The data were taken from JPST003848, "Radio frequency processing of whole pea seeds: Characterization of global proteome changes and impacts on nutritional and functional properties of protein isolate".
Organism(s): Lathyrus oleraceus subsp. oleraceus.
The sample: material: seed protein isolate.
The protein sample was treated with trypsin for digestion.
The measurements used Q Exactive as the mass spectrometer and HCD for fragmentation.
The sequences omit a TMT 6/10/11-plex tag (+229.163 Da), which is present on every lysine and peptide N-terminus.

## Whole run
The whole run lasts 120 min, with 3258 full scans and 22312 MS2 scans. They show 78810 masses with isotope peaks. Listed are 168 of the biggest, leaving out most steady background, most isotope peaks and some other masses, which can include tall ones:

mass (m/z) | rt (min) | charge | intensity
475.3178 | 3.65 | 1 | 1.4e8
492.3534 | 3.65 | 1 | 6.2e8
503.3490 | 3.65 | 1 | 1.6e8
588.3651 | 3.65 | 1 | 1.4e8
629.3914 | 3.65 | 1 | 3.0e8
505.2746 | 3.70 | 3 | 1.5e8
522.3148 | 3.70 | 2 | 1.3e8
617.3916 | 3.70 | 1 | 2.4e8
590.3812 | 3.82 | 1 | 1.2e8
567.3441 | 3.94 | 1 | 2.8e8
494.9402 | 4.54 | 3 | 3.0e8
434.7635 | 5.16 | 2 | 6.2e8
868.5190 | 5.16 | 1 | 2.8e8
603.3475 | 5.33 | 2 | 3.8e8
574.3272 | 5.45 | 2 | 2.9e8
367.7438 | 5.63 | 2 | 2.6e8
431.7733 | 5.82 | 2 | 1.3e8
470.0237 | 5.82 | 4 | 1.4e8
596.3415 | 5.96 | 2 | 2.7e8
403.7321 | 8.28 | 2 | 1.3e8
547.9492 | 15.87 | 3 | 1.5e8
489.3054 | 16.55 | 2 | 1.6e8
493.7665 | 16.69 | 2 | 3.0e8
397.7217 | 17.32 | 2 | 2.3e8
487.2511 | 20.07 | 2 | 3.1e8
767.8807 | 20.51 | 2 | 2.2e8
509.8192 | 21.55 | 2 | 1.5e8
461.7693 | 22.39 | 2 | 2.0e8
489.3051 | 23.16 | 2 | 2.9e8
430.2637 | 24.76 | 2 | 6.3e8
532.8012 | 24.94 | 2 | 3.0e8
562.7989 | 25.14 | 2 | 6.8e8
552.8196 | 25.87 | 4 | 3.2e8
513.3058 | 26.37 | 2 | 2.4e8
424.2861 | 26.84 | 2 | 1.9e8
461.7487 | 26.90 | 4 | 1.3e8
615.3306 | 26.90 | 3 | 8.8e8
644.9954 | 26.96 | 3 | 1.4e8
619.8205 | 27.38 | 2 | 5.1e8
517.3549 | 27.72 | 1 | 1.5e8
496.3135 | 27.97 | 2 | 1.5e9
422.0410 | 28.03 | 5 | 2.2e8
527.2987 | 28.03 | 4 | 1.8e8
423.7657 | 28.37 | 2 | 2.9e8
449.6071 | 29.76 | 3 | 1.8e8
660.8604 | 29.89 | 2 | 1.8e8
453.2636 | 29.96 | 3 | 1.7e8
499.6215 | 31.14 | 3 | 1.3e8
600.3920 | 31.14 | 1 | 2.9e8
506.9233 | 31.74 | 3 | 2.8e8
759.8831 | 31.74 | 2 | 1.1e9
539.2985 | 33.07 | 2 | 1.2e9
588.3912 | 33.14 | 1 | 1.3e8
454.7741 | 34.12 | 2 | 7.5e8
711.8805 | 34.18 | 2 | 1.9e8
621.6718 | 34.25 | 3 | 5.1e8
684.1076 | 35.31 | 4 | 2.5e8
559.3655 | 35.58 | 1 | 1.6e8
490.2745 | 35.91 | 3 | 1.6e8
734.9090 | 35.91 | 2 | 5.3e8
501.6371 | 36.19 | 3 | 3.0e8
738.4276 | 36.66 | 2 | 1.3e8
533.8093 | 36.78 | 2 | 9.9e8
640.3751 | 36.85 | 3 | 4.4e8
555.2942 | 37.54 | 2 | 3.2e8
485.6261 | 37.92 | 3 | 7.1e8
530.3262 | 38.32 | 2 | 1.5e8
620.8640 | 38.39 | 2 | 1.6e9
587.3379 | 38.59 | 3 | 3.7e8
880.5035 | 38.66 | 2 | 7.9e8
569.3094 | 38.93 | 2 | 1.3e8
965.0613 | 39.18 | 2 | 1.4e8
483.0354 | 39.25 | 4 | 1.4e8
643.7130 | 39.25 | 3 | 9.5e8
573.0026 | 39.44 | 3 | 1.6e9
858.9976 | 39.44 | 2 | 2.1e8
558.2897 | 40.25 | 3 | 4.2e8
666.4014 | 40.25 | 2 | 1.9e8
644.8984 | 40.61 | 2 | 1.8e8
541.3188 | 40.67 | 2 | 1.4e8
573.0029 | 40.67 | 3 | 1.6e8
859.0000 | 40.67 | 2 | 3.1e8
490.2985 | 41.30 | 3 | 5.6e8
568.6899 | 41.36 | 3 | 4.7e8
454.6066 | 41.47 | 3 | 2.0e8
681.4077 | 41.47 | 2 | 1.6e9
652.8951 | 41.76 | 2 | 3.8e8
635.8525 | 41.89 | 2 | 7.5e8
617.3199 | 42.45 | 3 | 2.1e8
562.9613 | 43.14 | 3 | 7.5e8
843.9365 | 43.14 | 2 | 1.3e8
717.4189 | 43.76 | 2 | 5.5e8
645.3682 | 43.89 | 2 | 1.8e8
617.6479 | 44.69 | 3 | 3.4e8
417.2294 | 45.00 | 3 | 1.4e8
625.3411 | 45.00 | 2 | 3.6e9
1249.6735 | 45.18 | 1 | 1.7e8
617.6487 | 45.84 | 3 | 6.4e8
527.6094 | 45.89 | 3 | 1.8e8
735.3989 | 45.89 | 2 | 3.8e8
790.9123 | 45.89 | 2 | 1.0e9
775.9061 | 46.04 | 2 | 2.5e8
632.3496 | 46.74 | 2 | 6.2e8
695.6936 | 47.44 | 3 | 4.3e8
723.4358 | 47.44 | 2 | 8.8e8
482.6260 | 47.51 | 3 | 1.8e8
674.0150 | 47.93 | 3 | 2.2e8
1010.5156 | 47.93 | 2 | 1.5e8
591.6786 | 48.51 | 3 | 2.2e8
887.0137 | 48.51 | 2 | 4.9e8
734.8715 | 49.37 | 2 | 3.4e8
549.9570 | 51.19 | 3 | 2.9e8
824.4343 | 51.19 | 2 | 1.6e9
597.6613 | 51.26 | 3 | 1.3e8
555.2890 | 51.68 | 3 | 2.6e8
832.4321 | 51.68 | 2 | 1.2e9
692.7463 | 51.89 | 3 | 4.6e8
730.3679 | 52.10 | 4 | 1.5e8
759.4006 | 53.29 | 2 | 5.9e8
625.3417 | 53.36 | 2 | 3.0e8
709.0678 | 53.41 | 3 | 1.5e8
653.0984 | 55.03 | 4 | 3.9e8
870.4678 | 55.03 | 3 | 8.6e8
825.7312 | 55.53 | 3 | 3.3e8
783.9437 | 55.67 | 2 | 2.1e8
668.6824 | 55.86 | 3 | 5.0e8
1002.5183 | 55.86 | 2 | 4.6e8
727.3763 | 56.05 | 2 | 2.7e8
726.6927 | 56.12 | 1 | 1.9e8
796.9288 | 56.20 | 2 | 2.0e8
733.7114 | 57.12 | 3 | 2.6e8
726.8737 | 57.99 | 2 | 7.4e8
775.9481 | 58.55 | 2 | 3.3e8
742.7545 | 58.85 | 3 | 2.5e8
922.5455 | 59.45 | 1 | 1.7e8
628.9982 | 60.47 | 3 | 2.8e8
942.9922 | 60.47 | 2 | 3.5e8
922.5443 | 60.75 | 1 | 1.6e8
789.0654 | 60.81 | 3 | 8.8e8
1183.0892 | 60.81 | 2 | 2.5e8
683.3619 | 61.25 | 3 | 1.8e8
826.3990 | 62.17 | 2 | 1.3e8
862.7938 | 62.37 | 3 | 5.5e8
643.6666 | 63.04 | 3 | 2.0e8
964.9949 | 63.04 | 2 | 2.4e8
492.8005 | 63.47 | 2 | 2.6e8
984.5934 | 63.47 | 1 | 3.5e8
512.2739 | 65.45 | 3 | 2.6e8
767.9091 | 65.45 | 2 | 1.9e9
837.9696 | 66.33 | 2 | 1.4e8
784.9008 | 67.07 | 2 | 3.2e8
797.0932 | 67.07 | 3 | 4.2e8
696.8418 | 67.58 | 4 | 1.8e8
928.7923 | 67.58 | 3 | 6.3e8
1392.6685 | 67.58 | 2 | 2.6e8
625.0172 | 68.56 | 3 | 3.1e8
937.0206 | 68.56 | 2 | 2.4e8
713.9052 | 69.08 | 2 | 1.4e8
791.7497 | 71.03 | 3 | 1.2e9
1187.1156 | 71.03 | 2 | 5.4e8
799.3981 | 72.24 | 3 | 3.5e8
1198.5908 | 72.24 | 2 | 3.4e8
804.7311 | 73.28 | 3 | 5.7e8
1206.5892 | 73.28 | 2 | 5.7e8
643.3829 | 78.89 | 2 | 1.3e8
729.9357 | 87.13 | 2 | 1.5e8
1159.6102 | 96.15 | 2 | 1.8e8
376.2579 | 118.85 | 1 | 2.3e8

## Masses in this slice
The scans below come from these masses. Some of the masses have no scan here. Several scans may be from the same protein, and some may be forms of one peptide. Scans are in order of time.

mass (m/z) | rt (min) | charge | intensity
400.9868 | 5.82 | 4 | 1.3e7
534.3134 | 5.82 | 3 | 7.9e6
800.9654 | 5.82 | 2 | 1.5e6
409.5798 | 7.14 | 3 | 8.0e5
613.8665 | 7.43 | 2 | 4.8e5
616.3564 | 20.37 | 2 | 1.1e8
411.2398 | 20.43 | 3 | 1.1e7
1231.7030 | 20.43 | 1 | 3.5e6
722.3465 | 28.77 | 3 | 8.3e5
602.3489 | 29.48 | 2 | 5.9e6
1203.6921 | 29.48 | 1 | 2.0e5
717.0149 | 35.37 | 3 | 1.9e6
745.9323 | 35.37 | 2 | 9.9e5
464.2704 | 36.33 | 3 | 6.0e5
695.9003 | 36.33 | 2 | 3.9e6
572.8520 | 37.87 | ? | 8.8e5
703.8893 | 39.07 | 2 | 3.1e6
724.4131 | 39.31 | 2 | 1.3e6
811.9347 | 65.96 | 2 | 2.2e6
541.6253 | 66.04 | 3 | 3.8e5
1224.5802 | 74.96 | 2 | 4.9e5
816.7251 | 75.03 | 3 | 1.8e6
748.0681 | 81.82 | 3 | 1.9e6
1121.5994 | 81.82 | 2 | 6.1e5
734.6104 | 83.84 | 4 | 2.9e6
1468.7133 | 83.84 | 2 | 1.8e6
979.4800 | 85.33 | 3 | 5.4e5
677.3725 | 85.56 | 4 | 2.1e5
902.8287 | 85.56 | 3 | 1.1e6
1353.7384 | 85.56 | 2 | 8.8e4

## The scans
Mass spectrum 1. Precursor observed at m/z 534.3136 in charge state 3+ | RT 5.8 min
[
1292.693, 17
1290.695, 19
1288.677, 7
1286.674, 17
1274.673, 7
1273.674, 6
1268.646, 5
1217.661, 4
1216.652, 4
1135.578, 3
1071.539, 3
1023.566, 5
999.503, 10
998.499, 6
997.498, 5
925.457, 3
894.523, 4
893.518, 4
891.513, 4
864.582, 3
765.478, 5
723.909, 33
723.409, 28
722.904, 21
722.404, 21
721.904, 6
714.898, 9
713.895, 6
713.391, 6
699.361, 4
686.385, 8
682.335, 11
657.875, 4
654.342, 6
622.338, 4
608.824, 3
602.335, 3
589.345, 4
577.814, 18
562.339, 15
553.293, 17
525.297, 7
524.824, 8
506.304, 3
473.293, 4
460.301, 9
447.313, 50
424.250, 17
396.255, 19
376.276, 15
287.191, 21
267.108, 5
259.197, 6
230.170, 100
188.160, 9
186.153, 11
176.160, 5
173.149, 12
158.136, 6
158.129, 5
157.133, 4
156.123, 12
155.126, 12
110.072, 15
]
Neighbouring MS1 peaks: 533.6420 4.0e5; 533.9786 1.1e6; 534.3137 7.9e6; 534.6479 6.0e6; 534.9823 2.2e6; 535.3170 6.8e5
Marked peaks: y1+ +K 376.276; y2+ +A 447.313; y3+ +D 562.339; y4++ +K 460.301; y5++ +E 524.824; y6++ +E 589.345; y7++ +H 657.875; b1+ +G 287.191; b2+ +H 424.250; b3+ +E 553.293; b4+ +E 682.335; b6++ +KD 577.814; a1+ 259.197; a2+ 396.255; a3+ 525.297; a4+ 654.342; EKD internal 602.335; immonium H 110.072; tag ion 230.170
Top hit: GHEEKDAK
Confidence in the match: 99%
Close rivals: none in contention

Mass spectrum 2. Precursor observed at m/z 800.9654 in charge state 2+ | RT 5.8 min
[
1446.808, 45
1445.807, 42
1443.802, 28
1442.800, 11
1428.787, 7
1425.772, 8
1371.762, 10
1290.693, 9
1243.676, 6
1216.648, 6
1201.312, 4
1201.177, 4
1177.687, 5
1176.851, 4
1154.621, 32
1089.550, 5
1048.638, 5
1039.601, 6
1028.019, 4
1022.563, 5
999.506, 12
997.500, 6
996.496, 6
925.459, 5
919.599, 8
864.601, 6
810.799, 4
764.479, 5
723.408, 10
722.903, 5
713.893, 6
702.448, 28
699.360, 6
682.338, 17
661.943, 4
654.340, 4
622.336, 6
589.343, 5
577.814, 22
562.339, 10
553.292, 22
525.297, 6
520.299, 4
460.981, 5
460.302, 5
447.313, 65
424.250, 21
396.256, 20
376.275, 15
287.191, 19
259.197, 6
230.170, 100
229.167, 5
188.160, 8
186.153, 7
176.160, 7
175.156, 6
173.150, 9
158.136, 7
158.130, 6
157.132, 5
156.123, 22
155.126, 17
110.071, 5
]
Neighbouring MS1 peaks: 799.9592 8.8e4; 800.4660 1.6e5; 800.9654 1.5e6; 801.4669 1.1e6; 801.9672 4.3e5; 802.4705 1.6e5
The same neutral mass as scan 1, in a different charge state and at about the same time. Recurring here: scan 1's b3+, b4+, b6++, y1+, y2+, y3+, y4++ and y6++.
Marked peaks: y1+ +K 376.275; y2+ +A 447.313; y3+ +D 562.339; y4+ +K 919.599; y4++ 460.302; y5+ +E 1048.638; y6+ +E 1177.687; y6++ 589.343; b1+ +G 287.191; b2+ +H 424.250; b3+ +E 553.292; b4+ +E 682.338; b5+ +K 1039.601; b5++ 520.299; b6+ +D 1154.621; b6++ 577.814; b5-NH3+ 1022.563; a1+ 259.197; a2+ 396.256; a3+ 525.297; a4+ 654.340; immonium H 110.071; tag ion 230.170
Top hit: GHEEKDAK
Confidence in the match: 99%
Close rivals: none in contention

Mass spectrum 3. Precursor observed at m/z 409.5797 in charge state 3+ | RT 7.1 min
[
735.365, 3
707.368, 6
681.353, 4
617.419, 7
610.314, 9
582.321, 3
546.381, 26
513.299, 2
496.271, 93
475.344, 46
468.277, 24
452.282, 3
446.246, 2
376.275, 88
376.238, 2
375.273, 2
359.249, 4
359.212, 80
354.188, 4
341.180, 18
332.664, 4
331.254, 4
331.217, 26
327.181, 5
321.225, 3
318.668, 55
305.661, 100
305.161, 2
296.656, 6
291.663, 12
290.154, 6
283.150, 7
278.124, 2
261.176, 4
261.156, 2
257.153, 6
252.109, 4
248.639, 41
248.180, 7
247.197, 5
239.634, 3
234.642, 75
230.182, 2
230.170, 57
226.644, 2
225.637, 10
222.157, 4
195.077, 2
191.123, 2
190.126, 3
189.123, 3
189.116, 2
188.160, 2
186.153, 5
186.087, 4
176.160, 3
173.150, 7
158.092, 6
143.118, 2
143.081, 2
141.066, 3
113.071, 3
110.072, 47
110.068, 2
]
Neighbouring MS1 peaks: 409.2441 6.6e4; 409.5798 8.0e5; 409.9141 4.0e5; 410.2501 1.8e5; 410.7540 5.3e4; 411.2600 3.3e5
Marked peaks: y1+ +K 376.275; y2+ +V 475.344; y3+ +A 546.381; y4+ +A 617.419; b1+ +E 359.212; b2+ +H 496.271; b2++ 248.639; b3+ +N 610.314; b3++ 305.661; b4+ +A 681.353; b4++ 341.180; y1-NH3+ 359.249; b2-H2O++ 239.634; b3-H2O++ 296.656; b4-NH3++ 332.664; b5-NH3+ 735.365; a1+ 331.217; a2+ 468.277; a3+ 582.321; AA internal 143.081; NA-CO internal 158.092; NA internal 186.087; HN internal 252.109; immonium H 110.072; tag ion 230.170
Top hit: EHNAAVK
Confidence in the match: 99%
Close rivals: none in contention

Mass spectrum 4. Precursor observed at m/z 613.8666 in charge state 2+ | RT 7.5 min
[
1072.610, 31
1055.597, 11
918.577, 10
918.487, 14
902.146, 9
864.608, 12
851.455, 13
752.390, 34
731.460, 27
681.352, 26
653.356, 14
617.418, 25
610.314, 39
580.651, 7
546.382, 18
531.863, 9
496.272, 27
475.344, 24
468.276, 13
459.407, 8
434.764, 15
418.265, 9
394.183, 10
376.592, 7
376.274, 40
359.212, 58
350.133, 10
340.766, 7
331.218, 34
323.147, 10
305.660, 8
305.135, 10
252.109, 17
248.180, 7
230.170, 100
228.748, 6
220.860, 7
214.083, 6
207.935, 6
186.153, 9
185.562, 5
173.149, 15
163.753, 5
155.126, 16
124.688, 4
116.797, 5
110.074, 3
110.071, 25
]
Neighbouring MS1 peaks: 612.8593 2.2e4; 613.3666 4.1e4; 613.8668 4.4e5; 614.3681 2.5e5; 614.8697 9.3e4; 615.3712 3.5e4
The same neutral mass as scan 3, in a different charge state and at about the same time. The peaks in common include that scan's b1+, b2+, b3+, b4+, y1+, y2+, y3+ and y4+.
Marked peaks: y1+ +K 376.274; y2+ +V 475.344; y3+ +A 546.382; y4+ +A 617.418; y5+ +N 731.460; y6++ +H 434.764; b1+ +E 359.212; b2+ +H 496.272; b3+ +N 610.314; b4+ +A 681.352; b5+ +A 752.390; b6+ +V 851.455; a1+ 331.218; a2+ 468.276; a4+ 653.356; HN internal 252.109; HNA internal 323.147; HNAA internal 394.183; immonium H 110.071; tag ion 230.170
Top hit: EHNAAVK
Confidence in the match: 99%
Close rivals: none in contention

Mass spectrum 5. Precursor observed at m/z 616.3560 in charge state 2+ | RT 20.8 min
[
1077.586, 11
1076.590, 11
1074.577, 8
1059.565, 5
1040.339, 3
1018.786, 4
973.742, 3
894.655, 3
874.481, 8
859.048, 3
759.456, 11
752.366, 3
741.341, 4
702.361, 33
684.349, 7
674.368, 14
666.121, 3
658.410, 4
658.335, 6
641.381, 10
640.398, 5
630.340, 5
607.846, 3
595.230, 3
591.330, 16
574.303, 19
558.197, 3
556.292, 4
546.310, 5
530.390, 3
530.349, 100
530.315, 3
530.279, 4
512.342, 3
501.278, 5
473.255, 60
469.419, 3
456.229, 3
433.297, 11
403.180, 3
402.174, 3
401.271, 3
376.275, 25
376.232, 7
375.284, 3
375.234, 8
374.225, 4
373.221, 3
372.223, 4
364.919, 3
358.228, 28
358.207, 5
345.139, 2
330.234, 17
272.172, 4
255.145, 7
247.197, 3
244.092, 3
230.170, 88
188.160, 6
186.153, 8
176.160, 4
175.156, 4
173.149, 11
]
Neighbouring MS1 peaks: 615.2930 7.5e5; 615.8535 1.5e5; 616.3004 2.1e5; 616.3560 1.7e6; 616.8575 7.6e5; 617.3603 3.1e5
Marked peaks: y1+ +K 376.275; y2+ +G 433.297; y3+ +P 530.349; y4+ +Q 658.410; y5+ +T 759.456; y6+ +D 874.481; b1+ +Q 358.228; b2+ +D 473.255; b3+ +T 574.303; b4+ +Q 702.361; y3-H2O+ 512.342; y4-H2O+ 640.398; y4-NH3+ 641.381; b2-NH3+ 456.229; b3-H2O+ 556.292; b4-H2O+ 684.349; a1+ 330.234; a3+ 546.310; a4+ 674.368; prec-NH3++ 607.846; DTQ internal 345.139; tag ion 230.170
Top hit: QDTQPGK
Confidence in the match: 99%
Close rivals: none in contention

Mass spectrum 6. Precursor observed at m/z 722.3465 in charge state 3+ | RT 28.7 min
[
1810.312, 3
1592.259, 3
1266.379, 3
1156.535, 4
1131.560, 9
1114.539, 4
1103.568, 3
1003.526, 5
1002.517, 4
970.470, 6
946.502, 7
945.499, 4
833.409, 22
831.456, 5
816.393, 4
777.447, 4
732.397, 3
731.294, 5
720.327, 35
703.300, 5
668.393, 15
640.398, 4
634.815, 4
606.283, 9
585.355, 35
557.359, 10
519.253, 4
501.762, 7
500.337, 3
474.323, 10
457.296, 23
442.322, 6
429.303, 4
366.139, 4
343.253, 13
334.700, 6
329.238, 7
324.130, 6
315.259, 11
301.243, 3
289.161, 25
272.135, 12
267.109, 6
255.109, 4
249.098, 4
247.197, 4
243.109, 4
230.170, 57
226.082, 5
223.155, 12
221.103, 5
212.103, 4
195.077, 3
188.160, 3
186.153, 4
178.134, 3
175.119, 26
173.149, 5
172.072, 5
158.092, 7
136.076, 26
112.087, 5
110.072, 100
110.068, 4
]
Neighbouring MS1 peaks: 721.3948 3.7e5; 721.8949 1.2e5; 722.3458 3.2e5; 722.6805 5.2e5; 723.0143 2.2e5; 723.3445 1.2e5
Marked peaks: y1+ +R 175.119; y2+ +N 289.161; y4+ +TE 519.253; y5+ +S 606.283; y6+ +N 720.327; y7+ +I 833.409; y8+ +H 970.470; y10+ +GE 1156.535; b1+ +I 343.253; b2+ +N 457.296; b3+ +Q 585.355; b4+ +M(ox) 732.397; y1-NH3+ 158.092; y2-NH3+ 272.135; y6-NH3+ 703.300; y7-NH3+ 816.393; b4-CH4SO+ 668.393; b5-CH4SO+ 831.456; b6-CH4SO+ 945.499; b7-CH4SO+ 1002.517; b8-CH4SO+ 1131.560; a1+ 315.259; a2+ 429.303; a3+ 557.359; NG internal 172.072; NQ internal 243.109; EH-H2O internal 249.098; EH internal 267.109; GEH internal 324.130; immonium H 110.072; immonium R-NH3 112.087; immonium Y 136.076; tag ion 230.170; b7-CH4SO+ isotope 1003.526
Top hit: INQM(ox)YNGEHINSTENR
Confidence in the match: 99%
Close rivals: none in contention

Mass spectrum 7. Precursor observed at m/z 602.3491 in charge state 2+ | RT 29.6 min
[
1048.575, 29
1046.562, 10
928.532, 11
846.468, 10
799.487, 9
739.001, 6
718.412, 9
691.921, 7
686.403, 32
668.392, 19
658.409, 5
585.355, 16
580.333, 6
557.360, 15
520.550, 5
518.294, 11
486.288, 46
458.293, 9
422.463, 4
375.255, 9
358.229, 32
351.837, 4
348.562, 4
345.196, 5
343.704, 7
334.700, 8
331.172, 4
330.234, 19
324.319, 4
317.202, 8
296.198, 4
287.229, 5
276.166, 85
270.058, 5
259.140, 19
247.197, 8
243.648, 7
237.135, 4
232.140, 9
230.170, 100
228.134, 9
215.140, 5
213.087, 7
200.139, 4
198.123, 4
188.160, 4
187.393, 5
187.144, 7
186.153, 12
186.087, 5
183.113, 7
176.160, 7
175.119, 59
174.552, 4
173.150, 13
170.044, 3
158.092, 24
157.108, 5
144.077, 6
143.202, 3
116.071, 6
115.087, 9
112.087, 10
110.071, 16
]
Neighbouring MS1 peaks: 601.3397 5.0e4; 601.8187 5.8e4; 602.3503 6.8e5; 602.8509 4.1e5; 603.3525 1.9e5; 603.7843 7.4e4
Marked peaks: y1+ +R 175.119; y2+ +T 276.166; y4+ +LE 518.294; y6+ +VT 718.412; y7+ +Q 846.468; b1+ +Q 358.229; b2+ +Q 486.288; b3+ +V 585.355; b4+ +T 686.403; b5+ +L 799.487; b6+ +E 928.532; y1-H2O+ 157.108; y1-NH3+ 158.092; y2-NH3+ 259.140; b4-H2O+ 668.392; a1+ 330.234; a2+ 458.293; a3+ 557.360; a4+ 658.409; TL-CO internal 187.144; QV-CO internal 200.139; TL internal 215.140; QV internal 228.134; immonium R-NH3 112.087; tag ion 230.170
Top hit: QQVTLETR
Confidence in the match: 99%
Close rivals: none in contention

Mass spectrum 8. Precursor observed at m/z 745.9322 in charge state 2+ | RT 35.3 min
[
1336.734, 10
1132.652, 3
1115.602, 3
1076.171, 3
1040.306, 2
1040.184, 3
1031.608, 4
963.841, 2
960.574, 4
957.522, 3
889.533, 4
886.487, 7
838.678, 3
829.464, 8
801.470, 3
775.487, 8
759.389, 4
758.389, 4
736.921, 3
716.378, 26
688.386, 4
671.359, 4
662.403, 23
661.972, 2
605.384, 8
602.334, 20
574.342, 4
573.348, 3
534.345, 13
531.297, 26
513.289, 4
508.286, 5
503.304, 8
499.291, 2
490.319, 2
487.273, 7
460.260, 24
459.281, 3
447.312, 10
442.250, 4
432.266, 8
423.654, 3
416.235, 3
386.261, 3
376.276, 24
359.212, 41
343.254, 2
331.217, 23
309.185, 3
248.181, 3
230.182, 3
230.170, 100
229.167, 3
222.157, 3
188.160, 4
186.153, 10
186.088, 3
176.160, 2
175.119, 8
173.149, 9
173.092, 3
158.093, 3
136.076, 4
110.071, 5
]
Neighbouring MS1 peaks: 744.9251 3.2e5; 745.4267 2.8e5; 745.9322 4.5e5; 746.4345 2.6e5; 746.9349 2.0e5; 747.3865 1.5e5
Marked peaks: y1+ +K 376.276; y2+ +A 447.312; y3+ +S 534.345; y4+ +A 605.384; y5+ +G 662.403; y6+ +I 775.487; y7+ +N 889.533; y8+ +A 960.574; y9+ +A 1031.608; y10+ +T 1132.652; b1+ +E 359.212; b2+ +T 460.260; b3+ +A 531.297; b4+ +A 602.334; b5+ +N 716.378; b6+ +I 829.464; b7+ +G 886.487; b8+ +A 957.522; b10+ +SA 1115.602; b2-H2O+ 442.250; b3-H2O+ 513.289; a1+ 331.217; a2+ 432.266; a3+ 503.304; a4+ 574.342; a5+ 688.386; a6+ 801.470; prec-H2O++ 736.921; AN-CO internal 158.093; TA internal 173.092; AN internal 186.088; tag ion 230.170
Top hit: ETAANIGASAK
Confidence in the match: 99%
Close rivals: none in contention

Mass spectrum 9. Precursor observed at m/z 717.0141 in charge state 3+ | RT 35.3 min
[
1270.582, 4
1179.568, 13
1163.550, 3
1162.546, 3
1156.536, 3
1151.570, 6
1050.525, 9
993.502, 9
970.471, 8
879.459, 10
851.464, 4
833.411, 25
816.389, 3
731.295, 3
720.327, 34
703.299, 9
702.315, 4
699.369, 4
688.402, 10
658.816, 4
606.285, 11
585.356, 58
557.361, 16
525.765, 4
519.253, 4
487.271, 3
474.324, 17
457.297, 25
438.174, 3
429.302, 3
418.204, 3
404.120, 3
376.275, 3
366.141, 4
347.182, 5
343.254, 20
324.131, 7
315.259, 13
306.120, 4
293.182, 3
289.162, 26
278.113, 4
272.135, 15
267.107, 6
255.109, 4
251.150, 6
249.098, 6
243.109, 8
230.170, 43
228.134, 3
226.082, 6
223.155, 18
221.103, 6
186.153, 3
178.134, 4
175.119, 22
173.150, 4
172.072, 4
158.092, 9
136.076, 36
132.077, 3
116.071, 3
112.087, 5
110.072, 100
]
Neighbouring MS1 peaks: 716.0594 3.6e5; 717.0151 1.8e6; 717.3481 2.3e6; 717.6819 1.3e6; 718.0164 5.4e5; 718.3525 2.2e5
Compared with scan 6, the neutral mass is about 16.00 Da lighter. Shared peaks include scan 6's y1+, y2+, y4+, y5+, y6+, y7+, y8+ and y10+.
Marked peaks: y1+ +R 175.119; y2+ +N 289.162; y3+ +E 418.204; y4+ +T 519.253; y5+ +S 606.285; y6+ +N 720.327; y7+ +I 833.411; y8+ +H 970.471; y10+ +GE 1156.536; y11+ +N 1270.582; b1+ +I 343.254; b2+ +N 457.297; b3+ +Q 585.356; b5+ +MY 879.459; b6+ +N 993.502; b7+ +G 1050.525; b8+ +E 1179.568; b9++ +H 658.816; y1-NH3+ 158.092; y2-NH3+ 272.135; y6-H2O+ 702.315; y6-NH3+ 703.299; y7-NH3+ 816.389; b4-NH3+ 699.369; b8-NH3+ 1162.546; a1+ 315.259; a2+ 429.302; a3+ 557.361; a5+ 851.464; a8+ 1151.570; NG internal 172.072; HI-CO internal 223.155; IN internal 228.134; NQ internal 243.109; EH-H2O internal 249.098; HI internal 251.150; EH internal 267.107; YN internal 278.113; GEH-H2O internal 306.120; GEH internal 324.131; NGEH internal 438.174; immonium H 110.072; immonium R-NH3 112.087; immonium Y 136.076; tag ion 230.170; b8-NH3+ isotope 1163.550
Top hit: INQMYNGEHINSTENR
Confidence in the match: 99%
Close rivals: none in contention

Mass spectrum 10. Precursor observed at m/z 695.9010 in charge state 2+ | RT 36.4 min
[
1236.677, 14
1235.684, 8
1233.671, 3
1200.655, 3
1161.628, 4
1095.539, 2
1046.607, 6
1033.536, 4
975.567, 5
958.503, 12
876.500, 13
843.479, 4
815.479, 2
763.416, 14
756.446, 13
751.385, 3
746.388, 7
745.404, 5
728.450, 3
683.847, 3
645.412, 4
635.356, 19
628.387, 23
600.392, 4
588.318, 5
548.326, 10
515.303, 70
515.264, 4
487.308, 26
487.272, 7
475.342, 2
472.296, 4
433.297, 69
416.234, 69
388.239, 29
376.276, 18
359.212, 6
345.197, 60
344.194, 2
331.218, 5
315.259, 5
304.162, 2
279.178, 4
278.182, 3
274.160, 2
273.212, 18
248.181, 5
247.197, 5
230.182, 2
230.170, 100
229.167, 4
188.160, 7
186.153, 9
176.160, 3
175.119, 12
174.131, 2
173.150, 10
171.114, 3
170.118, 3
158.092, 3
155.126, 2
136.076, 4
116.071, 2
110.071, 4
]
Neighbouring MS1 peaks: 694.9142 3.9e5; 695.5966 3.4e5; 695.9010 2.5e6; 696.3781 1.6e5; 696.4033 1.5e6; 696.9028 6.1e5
Marked peaks: y1+ +K 376.276; y2+ +G 433.297; y3+ +D 548.326; y4+ +S 635.356; y5+ +Q 763.416; y6+ +I 876.500; y7+ +V 975.567; y8+ +A 1046.607; b1+ +D 345.197; b2+ +A 416.234; b3+ +V 515.303; b4+ +I 628.387; b5+ +Q 756.446; b6+ +S 843.479; b7+ +D 958.503; y5-H2O+ 745.404; y5-NH3+ 746.388; a2+ 388.239; a3+ 487.308; a4+ 600.392; a5+ 728.450; a6+ 815.479; AV internal 171.114; tag ion 230.170
Top hit: DAVIQSDGK
Confidence in the match: 99%
Close rivals: none in contention

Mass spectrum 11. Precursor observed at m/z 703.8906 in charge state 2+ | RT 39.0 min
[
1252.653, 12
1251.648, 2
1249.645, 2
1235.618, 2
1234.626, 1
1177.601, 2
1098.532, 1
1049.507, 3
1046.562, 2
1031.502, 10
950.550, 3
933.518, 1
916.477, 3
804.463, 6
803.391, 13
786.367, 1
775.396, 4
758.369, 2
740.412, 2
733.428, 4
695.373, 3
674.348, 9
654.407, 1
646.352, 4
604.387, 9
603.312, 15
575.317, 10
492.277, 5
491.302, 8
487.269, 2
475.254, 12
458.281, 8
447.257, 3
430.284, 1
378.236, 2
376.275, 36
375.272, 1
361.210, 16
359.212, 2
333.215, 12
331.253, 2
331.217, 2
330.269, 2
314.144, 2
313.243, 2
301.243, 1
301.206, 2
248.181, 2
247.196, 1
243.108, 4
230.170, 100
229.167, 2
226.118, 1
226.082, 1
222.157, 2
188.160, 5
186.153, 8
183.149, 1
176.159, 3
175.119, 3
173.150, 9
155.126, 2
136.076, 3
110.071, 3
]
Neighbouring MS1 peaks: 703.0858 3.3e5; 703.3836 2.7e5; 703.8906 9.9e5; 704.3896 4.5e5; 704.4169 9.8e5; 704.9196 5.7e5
Marked peaks: y1+ +K 376.275; y2+ +D 491.302; y3+ +L 604.387; y4+ +E 733.428; y5+ +A 804.463; y7+ +NQ 1046.562; b1+ +M 361.210; b2+ +N 475.254; b3+ +Q 603.312; b4+ +A 674.348; b5+ +E 803.391; b6+ +L 916.477; b7+ +D 1031.502; b5-NH3+ 786.367; a1+ 333.215; a2+ 447.257; a3+ 575.317; a4+ 646.352; a5+ 775.396; prec-NH3++ 695.373; NQ internal 243.108; NQA internal 314.144; tag ion 230.170
Top hit: MNQAELDK
Confidence in the match: 99%
Close rivals: none in contention

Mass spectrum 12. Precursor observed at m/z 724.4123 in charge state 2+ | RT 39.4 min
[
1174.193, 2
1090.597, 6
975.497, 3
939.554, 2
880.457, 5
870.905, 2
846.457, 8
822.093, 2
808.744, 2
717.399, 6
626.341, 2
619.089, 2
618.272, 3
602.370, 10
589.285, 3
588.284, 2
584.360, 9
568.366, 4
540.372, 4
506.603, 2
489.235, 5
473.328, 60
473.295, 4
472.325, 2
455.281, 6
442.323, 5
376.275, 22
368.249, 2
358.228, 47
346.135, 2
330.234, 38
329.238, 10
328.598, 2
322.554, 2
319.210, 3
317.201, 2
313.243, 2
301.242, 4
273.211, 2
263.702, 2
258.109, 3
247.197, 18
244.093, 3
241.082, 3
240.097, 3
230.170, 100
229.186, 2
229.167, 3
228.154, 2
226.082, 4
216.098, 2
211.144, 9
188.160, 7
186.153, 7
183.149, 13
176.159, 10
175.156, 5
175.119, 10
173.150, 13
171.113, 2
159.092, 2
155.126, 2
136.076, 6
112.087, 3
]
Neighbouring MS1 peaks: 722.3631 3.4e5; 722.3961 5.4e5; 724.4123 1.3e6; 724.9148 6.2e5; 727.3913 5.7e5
Marked peaks: y1+ +K 376.275; y2+ +P 473.328; y3+ +E 602.370; y4+ +D 717.399; y5+ +Y 880.457; y7+ +PI 1090.597; b1+ +Q 358.228; b2+ +P 455.281; b3+ +I 568.366; b5+ +YD 846.457; b6+ +E 975.497; y3-H2O+ 584.360; a1+ 330.234; a3+ 540.372; PI-CO internal 183.149; PI internal 211.144; PIYD internal 489.235; PIYDE internal 618.272; immonium Y 136.076; tag ion 230.170
Top hit: QPIYDEPK
Confidence in the match: 99%
Close rivals: none in contention

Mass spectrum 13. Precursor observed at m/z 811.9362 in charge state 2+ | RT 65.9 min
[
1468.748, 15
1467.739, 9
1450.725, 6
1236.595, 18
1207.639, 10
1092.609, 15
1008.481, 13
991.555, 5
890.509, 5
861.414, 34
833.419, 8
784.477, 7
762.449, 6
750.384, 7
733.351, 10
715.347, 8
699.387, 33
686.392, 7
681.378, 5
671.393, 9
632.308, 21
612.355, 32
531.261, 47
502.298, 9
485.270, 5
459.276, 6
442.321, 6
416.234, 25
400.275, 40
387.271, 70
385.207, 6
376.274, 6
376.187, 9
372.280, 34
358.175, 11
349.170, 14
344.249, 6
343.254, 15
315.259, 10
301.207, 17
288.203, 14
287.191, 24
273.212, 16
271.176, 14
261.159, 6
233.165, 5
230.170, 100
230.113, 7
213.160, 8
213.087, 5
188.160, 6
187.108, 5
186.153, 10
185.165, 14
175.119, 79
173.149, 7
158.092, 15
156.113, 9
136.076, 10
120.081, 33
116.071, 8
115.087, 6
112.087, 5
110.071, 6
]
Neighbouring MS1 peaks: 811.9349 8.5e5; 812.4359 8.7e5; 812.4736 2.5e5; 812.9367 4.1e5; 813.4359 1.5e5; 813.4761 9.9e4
Marked peaks: y1+ +R 175.119; y2+ +I 288.203; y3+ +V 387.271; y4+ +D 502.298; y6+ +FL 762.449; y7+ +Q 890.509; y8+ +T 991.555; y9+ +T 1092.609; y10+ +D 1207.639; b1+ +A 301.207; b2+ +D 416.234; b3+ +D 531.261; b4+ +T 632.308; b5+ +T 733.351; b6+ +Q 861.414; b7+ +F 1008.481; b9+ +LD 1236.595; y1-NH3+ 158.092; y2-NH3+ 271.176; y4-NH3+ 485.270; b5-H2O+ 715.347; a1+ 273.212; a6+ 833.419; VI-CO internal 185.165; VI internal 213.160; TQ internal 230.113; FL-CO internal 233.165; FL internal 261.159; FLD internal 376.187; immonium R-NH3 112.087; immonium F 120.081; tag ion 230.170
Top hit: ADDTTQFLDVIR
Confidence in the match: 99%
Close rivals: none in contention

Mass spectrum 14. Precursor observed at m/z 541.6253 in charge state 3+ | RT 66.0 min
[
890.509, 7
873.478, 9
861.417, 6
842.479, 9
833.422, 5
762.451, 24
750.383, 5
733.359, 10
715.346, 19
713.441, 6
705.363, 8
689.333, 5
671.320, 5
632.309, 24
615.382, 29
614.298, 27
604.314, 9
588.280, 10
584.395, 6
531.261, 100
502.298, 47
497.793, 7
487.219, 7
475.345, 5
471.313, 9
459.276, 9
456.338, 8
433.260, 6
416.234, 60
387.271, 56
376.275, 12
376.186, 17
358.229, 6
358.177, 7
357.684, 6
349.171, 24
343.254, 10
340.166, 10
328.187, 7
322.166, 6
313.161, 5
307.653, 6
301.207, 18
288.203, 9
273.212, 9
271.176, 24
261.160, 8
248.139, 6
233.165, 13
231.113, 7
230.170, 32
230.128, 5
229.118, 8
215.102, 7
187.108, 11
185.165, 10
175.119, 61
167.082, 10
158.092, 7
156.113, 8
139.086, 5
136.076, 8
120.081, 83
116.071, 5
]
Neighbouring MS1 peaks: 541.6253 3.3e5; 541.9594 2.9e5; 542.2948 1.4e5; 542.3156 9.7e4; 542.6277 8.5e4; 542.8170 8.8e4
The same neutral mass as scan 13, at another charge and at about the same time. Recurring here: scan 13's b5+, b6+, y1+, y2+, y3+, y4+, y6+ and y7+.
Marked peaks: y1+ +R 175.119; y2+ +I 288.203; y3+ +V 387.271; y4+ +D 502.298; y5+ +L 615.382; y6+ +F 762.451; y7+ +Q 890.509; y10++ +DTT 604.314; b1+ +A 301.207; b2+ +D 416.234; b3+ +D 531.261; b4+ +T 632.309; b5+ +T 733.359; b6+ +Q 861.417; y1-NH3+ 158.092; y2-NH3+ 271.176; y7-NH3+ 873.478; b4-H2O+ 614.298; b5-H2O+ 715.346; a1+ 273.212; a5+ 705.363; a6+ 833.422; DV-CO internal 187.108; DV internal 215.102; LD internal 229.118; FL-CO internal 233.165; FL internal 261.160; LDV internal 328.187; FLD internal 376.186; immonium F 120.081; tag ion 230.170
Top hit: ADDTTQFLDVIR
Confidence in the match: 99%
Close rivals: none in contention

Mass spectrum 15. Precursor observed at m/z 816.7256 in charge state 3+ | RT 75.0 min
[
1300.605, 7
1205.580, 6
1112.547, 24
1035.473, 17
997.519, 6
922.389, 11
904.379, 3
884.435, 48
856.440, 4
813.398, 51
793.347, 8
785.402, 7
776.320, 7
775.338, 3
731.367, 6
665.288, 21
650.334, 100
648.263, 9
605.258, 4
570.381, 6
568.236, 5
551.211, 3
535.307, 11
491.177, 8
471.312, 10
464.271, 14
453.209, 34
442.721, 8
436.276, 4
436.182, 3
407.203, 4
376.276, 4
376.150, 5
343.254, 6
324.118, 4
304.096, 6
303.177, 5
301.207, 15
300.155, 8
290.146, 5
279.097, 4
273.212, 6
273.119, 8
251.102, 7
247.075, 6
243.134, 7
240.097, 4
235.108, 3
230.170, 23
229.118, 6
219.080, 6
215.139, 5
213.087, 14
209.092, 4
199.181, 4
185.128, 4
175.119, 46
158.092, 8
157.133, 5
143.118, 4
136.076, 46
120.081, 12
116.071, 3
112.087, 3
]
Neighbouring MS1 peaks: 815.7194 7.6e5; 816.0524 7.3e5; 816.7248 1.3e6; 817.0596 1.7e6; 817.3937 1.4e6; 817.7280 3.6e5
Marked peaks: y1+ +R 175.119; y2+ +D 290.146; y3+ +Y 453.209; y4+ +D 568.236; y5+ +P 665.288; y6+ +Q 793.347; y7+ +E 922.389; y8+ +I 1035.473; y10+ +GI 1205.580; b1+ +A 301.207; b2+ +Y 464.271; b3+ +A 535.307; b4+ +D 650.334; b5+ +Y 813.398; b6+ +A 884.435; b7+ +L 997.519; b8+ +D 1112.547; b10+ +MG 1300.605; y1-NH3+ 158.092; y2-NH3+ 273.119; y3-NH3+ 436.182; y4-NH3+ 551.211; y5-NH3+ 648.263; y6-H2O+ 775.338; y6-NH3+ 776.320; y7-H2O+ 904.379; a1+ 273.212; a2+ 436.276; a5+ 785.402; a6+ 856.440; AL-CO internal 157.133; AL internal 185.128; PD internal 213.087; IE-CO internal 215.139; DM-CO internal 219.080; LD internal 229.118; YA internal 235.108; IE internal 243.134; DM internal 247.075; DY-CO internal 251.102; DY internal 279.097; ALD internal 300.155; DMG internal 304.096; PDY internal 376.150; PDYD internal 491.177; immonium R-NH3 112.087; immonium Y 136.076; tag ion 230.170
Top hit: AYADYALDMGIIEQPDYDR
Confidence in the match: 99%
Close rivals: none in contention

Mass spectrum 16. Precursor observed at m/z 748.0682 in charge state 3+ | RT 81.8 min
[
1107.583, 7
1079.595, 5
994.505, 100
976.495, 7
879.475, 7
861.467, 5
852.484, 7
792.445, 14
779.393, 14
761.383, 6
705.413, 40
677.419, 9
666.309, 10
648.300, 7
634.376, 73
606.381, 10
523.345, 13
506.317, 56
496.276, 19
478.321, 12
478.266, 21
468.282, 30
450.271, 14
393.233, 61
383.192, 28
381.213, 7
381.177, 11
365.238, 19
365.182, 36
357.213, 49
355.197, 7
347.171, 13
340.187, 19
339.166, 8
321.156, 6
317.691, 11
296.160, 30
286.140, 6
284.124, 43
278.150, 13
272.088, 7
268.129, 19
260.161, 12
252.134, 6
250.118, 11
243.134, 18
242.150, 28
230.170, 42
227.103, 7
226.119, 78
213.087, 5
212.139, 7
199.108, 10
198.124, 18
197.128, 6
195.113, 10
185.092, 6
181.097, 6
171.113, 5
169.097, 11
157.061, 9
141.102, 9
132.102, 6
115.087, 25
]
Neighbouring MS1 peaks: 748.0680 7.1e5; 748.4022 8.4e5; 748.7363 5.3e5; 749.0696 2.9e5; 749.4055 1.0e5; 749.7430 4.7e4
Marked peaks: y1+ +I 132.102; y2+ +Q 260.161; y3+ +P 357.213; y8+ 852.484; b1+ +Y 393.233; b2+ +L 506.317; b3+ +Q 634.376; b4+ +A 705.413; b5+ +S 792.445; b6+ +S 879.475; b7+ +D 994.505; b8+ +I 1107.583; y2-H2O+ 242.150; y2-NH3+ 243.134; y3-NH3+ 340.187; b6-H2O+ 861.467; b7-H2O+ 976.495; a1+ 365.238; a2+ 478.321; a3+ 606.381; a4+ 677.419; a8+ 1079.595; PA-CO internal 141.102; PA internal 169.097; PT-CO internal 171.113; PT-H2O internal 181.097; DP-CO internal 185.092; PP internal 195.113; PQ-CO internal 198.124; PT internal 199.108; DP internal 213.087; PQ internal 226.119; PTS-H2O internal 268.129; PPT-H2O internal 278.150; PAD internal 284.124; PTS internal 286.140; PPT internal 296.160; PADP internal 381.177; PPTS internal 383.192; PPTSL internal 496.276; tag ion 230.170
Top hit: YLQASSDIPADPPTSLPQI
Confidence in the match: 99%
Close rivals: none in contention

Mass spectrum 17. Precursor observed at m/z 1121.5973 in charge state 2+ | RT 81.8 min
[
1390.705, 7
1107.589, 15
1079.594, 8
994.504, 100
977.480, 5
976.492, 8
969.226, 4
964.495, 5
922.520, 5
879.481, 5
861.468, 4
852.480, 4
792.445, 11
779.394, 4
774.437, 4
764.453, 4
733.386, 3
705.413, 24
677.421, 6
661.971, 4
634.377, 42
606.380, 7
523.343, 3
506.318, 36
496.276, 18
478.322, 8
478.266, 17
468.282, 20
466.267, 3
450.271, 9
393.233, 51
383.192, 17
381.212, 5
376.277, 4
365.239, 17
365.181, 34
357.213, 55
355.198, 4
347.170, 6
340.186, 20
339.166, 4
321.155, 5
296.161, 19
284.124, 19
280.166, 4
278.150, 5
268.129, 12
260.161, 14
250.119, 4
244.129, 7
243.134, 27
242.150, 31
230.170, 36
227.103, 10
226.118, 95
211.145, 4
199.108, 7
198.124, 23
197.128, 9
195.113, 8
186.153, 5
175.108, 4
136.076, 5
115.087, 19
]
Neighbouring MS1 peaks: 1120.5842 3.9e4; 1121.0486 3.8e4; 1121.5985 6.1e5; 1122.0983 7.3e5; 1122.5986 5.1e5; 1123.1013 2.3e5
Same neutral mass as scan 16, at another charge and at about the same time. Shared peaks include scan 16's b4+, b5+, b6+, b7+, b8+, y2+, y3+ and y8+.
Marked peaks: y2+ +QI 260.161; y3+ +P 357.213; y8+ 852.480; b1+ +Y 393.233; b2+ +L 506.318; b3+ +Q 634.377; b4+ +A 705.413; b5+ +S 792.445; b6+ +S 879.481; b7+ +D 994.504; b8+ +I 1107.589; b11+ +PAD 1390.705; y2-H2O+ 242.150; y2-NH3+ 243.134; y3-NH3+ 340.186; b5-H2O+ 774.437; b6-H2O+ 861.468; b7-H2O+ 976.492; b7-NH3+ 977.480; a1+ 365.239; a2+ 478.322; a3+ 606.380; a4+ 677.421; a5+ 764.453; a8+ 1079.594; PP internal 195.113; PQ-CO internal 198.124; PT internal 199.108; IP internal 211.145; PQ internal 226.118; PPT-H2O internal 278.150; PAD internal 284.124; PPT internal 296.161; PPTS internal 383.192; PPTSL internal 496.276; immonium Y 136.076; tag ion 230.170
Top hit: YLQASSDIPADPPTSLPQI
Confidence in the match: 99%
Close rivals: none in contention

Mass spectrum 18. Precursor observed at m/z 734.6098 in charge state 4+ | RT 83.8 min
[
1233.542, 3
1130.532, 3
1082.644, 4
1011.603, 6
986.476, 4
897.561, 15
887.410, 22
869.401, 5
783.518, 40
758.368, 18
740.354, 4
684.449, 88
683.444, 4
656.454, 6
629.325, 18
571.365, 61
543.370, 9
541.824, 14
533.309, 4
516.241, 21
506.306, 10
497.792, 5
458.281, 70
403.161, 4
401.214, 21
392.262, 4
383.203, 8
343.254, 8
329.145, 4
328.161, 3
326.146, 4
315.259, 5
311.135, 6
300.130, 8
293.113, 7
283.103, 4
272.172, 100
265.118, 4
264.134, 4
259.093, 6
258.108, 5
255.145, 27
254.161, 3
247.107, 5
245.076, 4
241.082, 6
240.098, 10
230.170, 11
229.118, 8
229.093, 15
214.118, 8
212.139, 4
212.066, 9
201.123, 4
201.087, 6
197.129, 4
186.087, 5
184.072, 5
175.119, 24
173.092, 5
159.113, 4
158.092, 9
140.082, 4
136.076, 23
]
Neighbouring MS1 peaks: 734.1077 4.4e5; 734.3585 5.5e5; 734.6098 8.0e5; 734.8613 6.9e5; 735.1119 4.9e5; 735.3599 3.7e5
Marked peaks: y1+ +R 175.119; y2+ +P 272.172; y3+ +E 401.214; y4+ +D 516.241; y5+ +I 629.325; y6+ +E 758.368; y7+ +E 887.410; y8+ +V 986.476; y10+ +GS 1130.532; y11+ +C 1233.542; b1+ +I 343.254; b2+ +D 458.281; b3+ +I 571.365; b4+ +L 684.449; b5+ +V 783.518; b6+ +N 897.561; b7+ +N 1011.603; b8+ +A 1082.644; y1-NH3+ 158.092; y2-H2O+ 254.161; y2-NH3+ 255.145; y3-H2O+ 383.203; y6-H2O+ 740.354; y7-H2O+ 869.401; a1+ 315.259; a3+ 543.370; a4+ 656.454; AE-CO internal 173.092; NA internal 186.087; AE internal 201.087; DI-CO internal 201.123; VN internal 214.118; NN internal 229.093; DI internal 229.118; EQ-H2O internal 240.098; EE-H2O internal 241.082; DE internal 245.076; EQ internal 258.108; EE internal 259.093; YE-CO internal 265.118; YE internal 293.113; NNA internal 300.130; AEQ-H2O internal 311.135; VNN internal 328.161; AEQ internal 329.145; immonium Y 136.076; tag ion 230.170
Top hit: IDILVNNAAEQYECGSVEEIDEPR
Confidence in the match: 99%
Close rivals: none in contention

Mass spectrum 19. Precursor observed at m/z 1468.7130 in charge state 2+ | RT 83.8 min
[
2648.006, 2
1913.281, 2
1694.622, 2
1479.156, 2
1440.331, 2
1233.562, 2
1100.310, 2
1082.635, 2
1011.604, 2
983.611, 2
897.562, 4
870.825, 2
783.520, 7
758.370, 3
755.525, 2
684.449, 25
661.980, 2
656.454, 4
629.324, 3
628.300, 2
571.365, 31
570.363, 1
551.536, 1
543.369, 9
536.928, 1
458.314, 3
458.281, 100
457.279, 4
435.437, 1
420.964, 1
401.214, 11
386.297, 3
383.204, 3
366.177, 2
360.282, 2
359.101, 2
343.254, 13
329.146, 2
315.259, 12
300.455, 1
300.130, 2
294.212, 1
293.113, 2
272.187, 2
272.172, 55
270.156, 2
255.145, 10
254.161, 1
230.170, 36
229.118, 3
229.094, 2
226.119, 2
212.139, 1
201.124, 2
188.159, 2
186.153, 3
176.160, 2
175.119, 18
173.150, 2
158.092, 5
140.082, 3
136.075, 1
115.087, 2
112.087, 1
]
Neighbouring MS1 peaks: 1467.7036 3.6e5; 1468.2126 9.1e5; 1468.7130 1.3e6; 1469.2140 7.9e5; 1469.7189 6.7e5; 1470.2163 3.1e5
Marked peaks: y1+ +R 175.119; y2+ +P 272.172; y3+ +E 401.214; y5+ +ID 629.324; y6+ +E 758.370; b1+ +I 343.254; b2+ +D 458.281; b3+ +I 571.365; b4+ +L 684.449; b5+ +V 783.520; b6+ +N 897.562; b7+ +N 1011.604; b8+ +A 1082.635; y1-NH3+ 158.092; y2-H2O+ 254.161; y2-NH3+ 255.145; y3-H2O+ 383.204; a1+ 315.259; a3+ 543.369; a4+ 656.454; a5+ 755.525; a7+ 983.611; DI-CO internal 201.124; NN internal 229.094; DI internal 229.118; YE internal 293.113; NNA internal 300.130; AEQ internal 329.146; immonium R-NH3 112.087; immonium Y 136.075; tag ion 230.170
Top hit: IDILVNNAAEQYECGSVEEIDEPR picked at isotope +1
Confidence in the match: 95%
Close rivals: none in contention

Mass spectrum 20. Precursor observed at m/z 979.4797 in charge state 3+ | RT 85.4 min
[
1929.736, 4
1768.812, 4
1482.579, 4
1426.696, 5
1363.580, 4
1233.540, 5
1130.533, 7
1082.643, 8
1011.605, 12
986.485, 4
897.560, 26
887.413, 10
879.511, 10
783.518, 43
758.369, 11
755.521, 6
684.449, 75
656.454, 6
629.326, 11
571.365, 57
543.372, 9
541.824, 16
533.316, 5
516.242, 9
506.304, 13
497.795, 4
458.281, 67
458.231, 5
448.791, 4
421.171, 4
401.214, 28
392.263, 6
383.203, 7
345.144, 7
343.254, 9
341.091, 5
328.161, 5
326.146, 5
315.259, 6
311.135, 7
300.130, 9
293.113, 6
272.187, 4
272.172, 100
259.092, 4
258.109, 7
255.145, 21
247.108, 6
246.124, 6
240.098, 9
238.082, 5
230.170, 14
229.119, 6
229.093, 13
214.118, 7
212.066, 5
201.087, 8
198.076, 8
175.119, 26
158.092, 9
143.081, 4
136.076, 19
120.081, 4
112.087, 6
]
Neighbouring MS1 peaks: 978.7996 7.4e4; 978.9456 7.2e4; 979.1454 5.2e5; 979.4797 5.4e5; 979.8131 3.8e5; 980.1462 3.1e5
Marked peaks: y1+ +R 175.119; y2+ +P 272.172; y3+ +E 401.214; y4+ +D 516.242; y5+ +I 629.326; y6+ +E 758.369; y7+ +E 887.413; y8+ +V 986.485; y10+ +GS 1130.533; y11+ +C 1233.540; b1+ +I 343.254; b2+ +D 458.281; b3+ +I 571.365; b4+ +L 684.449; b5+ +V 783.518; b6+ +N 897.560; b7+ +N 1011.605; b8+ +A 1082.643; y1-NH3+ 158.092; y2-NH3+ 255.145; y3-H2O+ 383.203; a1+ 315.259; a3+ 543.372; a4+ 656.454; a5+ 755.521; AA internal 143.081; AE internal 201.087; VN internal 214.118; NN internal 229.093; DI internal 229.119; EQ-H2O internal 240.098; EQ internal 258.109; EE internal 259.092; YE internal 293.113; NNA internal 300.130; VNN internal 328.161; EQY internal 421.171; immonium R-NH3 112.087; immonium Y 136.076; tag ion 230.170
Top hit: IDILVNNAAEQYECGSVEEIDEPR picked at isotope +1
Confidence in the match: 99%
Close rivals: none in contention

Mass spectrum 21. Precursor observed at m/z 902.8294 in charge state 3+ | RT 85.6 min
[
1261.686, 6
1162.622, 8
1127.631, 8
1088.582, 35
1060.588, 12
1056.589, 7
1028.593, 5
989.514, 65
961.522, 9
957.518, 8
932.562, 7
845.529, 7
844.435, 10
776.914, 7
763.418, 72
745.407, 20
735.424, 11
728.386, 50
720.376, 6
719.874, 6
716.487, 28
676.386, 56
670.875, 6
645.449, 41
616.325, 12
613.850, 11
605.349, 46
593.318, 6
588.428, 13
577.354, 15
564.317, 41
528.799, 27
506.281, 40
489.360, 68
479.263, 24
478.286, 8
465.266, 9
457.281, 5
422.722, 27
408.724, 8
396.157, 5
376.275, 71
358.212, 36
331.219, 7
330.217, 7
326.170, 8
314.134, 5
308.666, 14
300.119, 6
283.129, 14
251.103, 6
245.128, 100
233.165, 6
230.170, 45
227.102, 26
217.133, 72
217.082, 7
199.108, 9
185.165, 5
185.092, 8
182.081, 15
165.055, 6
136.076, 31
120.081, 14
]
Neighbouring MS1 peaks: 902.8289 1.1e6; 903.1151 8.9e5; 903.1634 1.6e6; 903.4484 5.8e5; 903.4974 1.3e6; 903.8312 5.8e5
Marked peaks: y1+ +K 376.275; y2+ +L 489.360; y3+ +V 588.428; y4+ +G 645.449; y5+ +A 716.487; y6+ +E 845.529; y7+ +S 932.562; y9+ +DD 1162.622; y10+ +V 1261.686; b2+ +EF 506.281; b3+ +V 605.349; b4+ +A 676.386; b5+ +S 763.418; b7+ +PE 989.514; b8+ +V 1088.582; b5-H2O+ 745.407; a1+ 331.219; a2+ 478.286; a3+ 577.354; a5+ 735.424; a7+ 961.522; a8+ 1060.588; SP internal 185.092; PE-CO internal 199.108; SE internal 217.082; PF-CO internal 217.133; PE internal 227.102; PF internal 245.128; SPE internal 314.134; PEV internal 326.170; PFI internal 358.212; VPFI internal 457.281; immonium F 120.081; tag ion 230.170
Top hit: EFVASPEVPFIVDDSEAGVLK
Confidence in the match: 99%
Close rivals: none in contention

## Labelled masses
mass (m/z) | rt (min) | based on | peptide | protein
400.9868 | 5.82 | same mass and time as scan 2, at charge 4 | GHEEKDAK | NADPH-dependent aldehyde reductase 1 (A0A9D4XPH4)
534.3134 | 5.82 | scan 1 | GHEEKDAK | NADPH-dependent aldehyde reductase 1 (A0A9D4XPH4)
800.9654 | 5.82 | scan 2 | GHEEKDAK | NADPH-dependent aldehyde reductase 1 (A0A9D4XPH4)
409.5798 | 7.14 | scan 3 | EHNAAVK | Uncharacterized protein (A0A9D4XUM7)
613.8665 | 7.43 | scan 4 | EHNAAVK | Uncharacterized protein (A0A9D4XUM7)
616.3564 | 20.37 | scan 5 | QDTQPGK | NADPH-dependent aldehyde reductase 1 (A0A9D4XPH4)
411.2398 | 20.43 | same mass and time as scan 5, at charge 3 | QDTQPGK | NADPH-dependent aldehyde reductase 1 (A0A9D4XPH4)
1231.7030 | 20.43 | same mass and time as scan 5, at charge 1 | QDTQPGK | NADPH-dependent aldehyde reductase 1 (A0A9D4XPH4)
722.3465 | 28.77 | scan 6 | INQM(ox)YNGEHINSTENR | Glucose-6-phosphate isomerase (A0A9D5BGG4)
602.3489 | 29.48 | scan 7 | QQVTLETR | Glucose-6-phosphate isomerase (A0A9D5BGG4)
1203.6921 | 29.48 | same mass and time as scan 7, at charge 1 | QQVTLETR | Glucose-6-phosphate isomerase (A0A9D5BGG4)
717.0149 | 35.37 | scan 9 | INQMYNGEHINSTENR | Glucose-6-phosphate isomerase (A0A9D5BGG4)
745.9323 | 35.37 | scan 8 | ETAANIGASAK | Uncharacterized protein (A0A9D4XUM7)
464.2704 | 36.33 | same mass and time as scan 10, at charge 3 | DAVIQSDGK | Glucose-6-phosphate isomerase (A0A9D5BGG4)
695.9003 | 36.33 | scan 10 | DAVIQSDGK | Glucose-6-phosphate isomerase (A0A9D5BGG4)
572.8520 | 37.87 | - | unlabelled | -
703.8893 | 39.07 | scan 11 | MNQAELDK | Uncharacterized protein (A0A9D4XUM7)
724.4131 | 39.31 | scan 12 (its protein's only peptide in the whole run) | QPIYDEPK | Uncharacterized protein (A0A9D4WMY0) (rests on one peptide)
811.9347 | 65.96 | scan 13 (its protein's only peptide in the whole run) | ADDTTQFLDVIR | Clathrin heavy chain (A0A9D5AJ93) (rests on one peptide)
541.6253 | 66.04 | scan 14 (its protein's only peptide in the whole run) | ADDTTQFLDVIR | Clathrin heavy chain (A0A9D5AJ93) (rests on one peptide)
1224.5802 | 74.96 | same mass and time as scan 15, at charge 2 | AYADYALDMGIIEQPDYDR | Carboxypeptidase (A0A9D4WDI8)
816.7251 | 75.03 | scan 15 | AYADYALDMGIIEQPDYDR | Carboxypeptidase (A0A9D4WDI8)
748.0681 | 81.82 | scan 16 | YLQASSDIPADPPTSLPQI | Glucose-6-phosphate isomerase (A0A9D5BGG4)
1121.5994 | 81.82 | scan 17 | YLQASSDIPADPPTSLPQI | Glucose-6-phosphate isomerase (A0A9D5BGG4)
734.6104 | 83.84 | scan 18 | IDILVNNAAEQYECGSVEEIDEPR | NADPH-dependent aldehyde reductase 1 (A0A9D4XPH4)
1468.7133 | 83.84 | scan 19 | IDILVNNAAEQYECGSVEEIDEPR picked at isotope +1 | NADPH-dependent aldehyde reductase 1 (A0A9D4XPH4)
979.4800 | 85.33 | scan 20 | IDILVNNAAEQYECGSVEEIDEPR picked at isotope +1 | NADPH-dependent aldehyde reductase 1 (A0A9D4XPH4)
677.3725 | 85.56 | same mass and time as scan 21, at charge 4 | EFVASPEVPFIVDDSEAGVLK | Carboxypeptidase (A0A9D4WDI8)
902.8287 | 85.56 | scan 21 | EFVASPEVPFIVDDSEAGVLK | Carboxypeptidase (A0A9D4WDI8)
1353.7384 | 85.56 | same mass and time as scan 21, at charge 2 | EFVASPEVPFIVDDSEAGVLK | Carboxypeptidase (A0A9D4WDI8)

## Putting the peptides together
- Scans 1, 2, 5, 18, 19 and 20: 3 peptides of NADPH-dependent aldehyde reductase 1 (KIW84_030484, A0A9D4XPH4). These scans cover residues 13-19, 76-83 and 127-150 of its 293 residues.
- Scans 3, 4, 8 and 11: 3 peptides of Uncharacterized protein (KIW84_032351, A0A9D4XUM7). These scans cover residues 33-43, 79-86 and 91-97 of its 210 residues.
- Scans 6, 7, 9, 10, 16 and 17: 4 peptides of Glucose-6-phosphate isomerase (KIW84_011990, A0A9D5BGG4). These scans cover residues 55-62, 78-93, 105-113 and 550-568 of its 568 residues.
- Scans 15 and 21: 2 peptides of Carboxypeptidase (KIW84_064906, A0A9D4WDI8). These scans cover residues 265-283 and 431-451 of its 502 residues.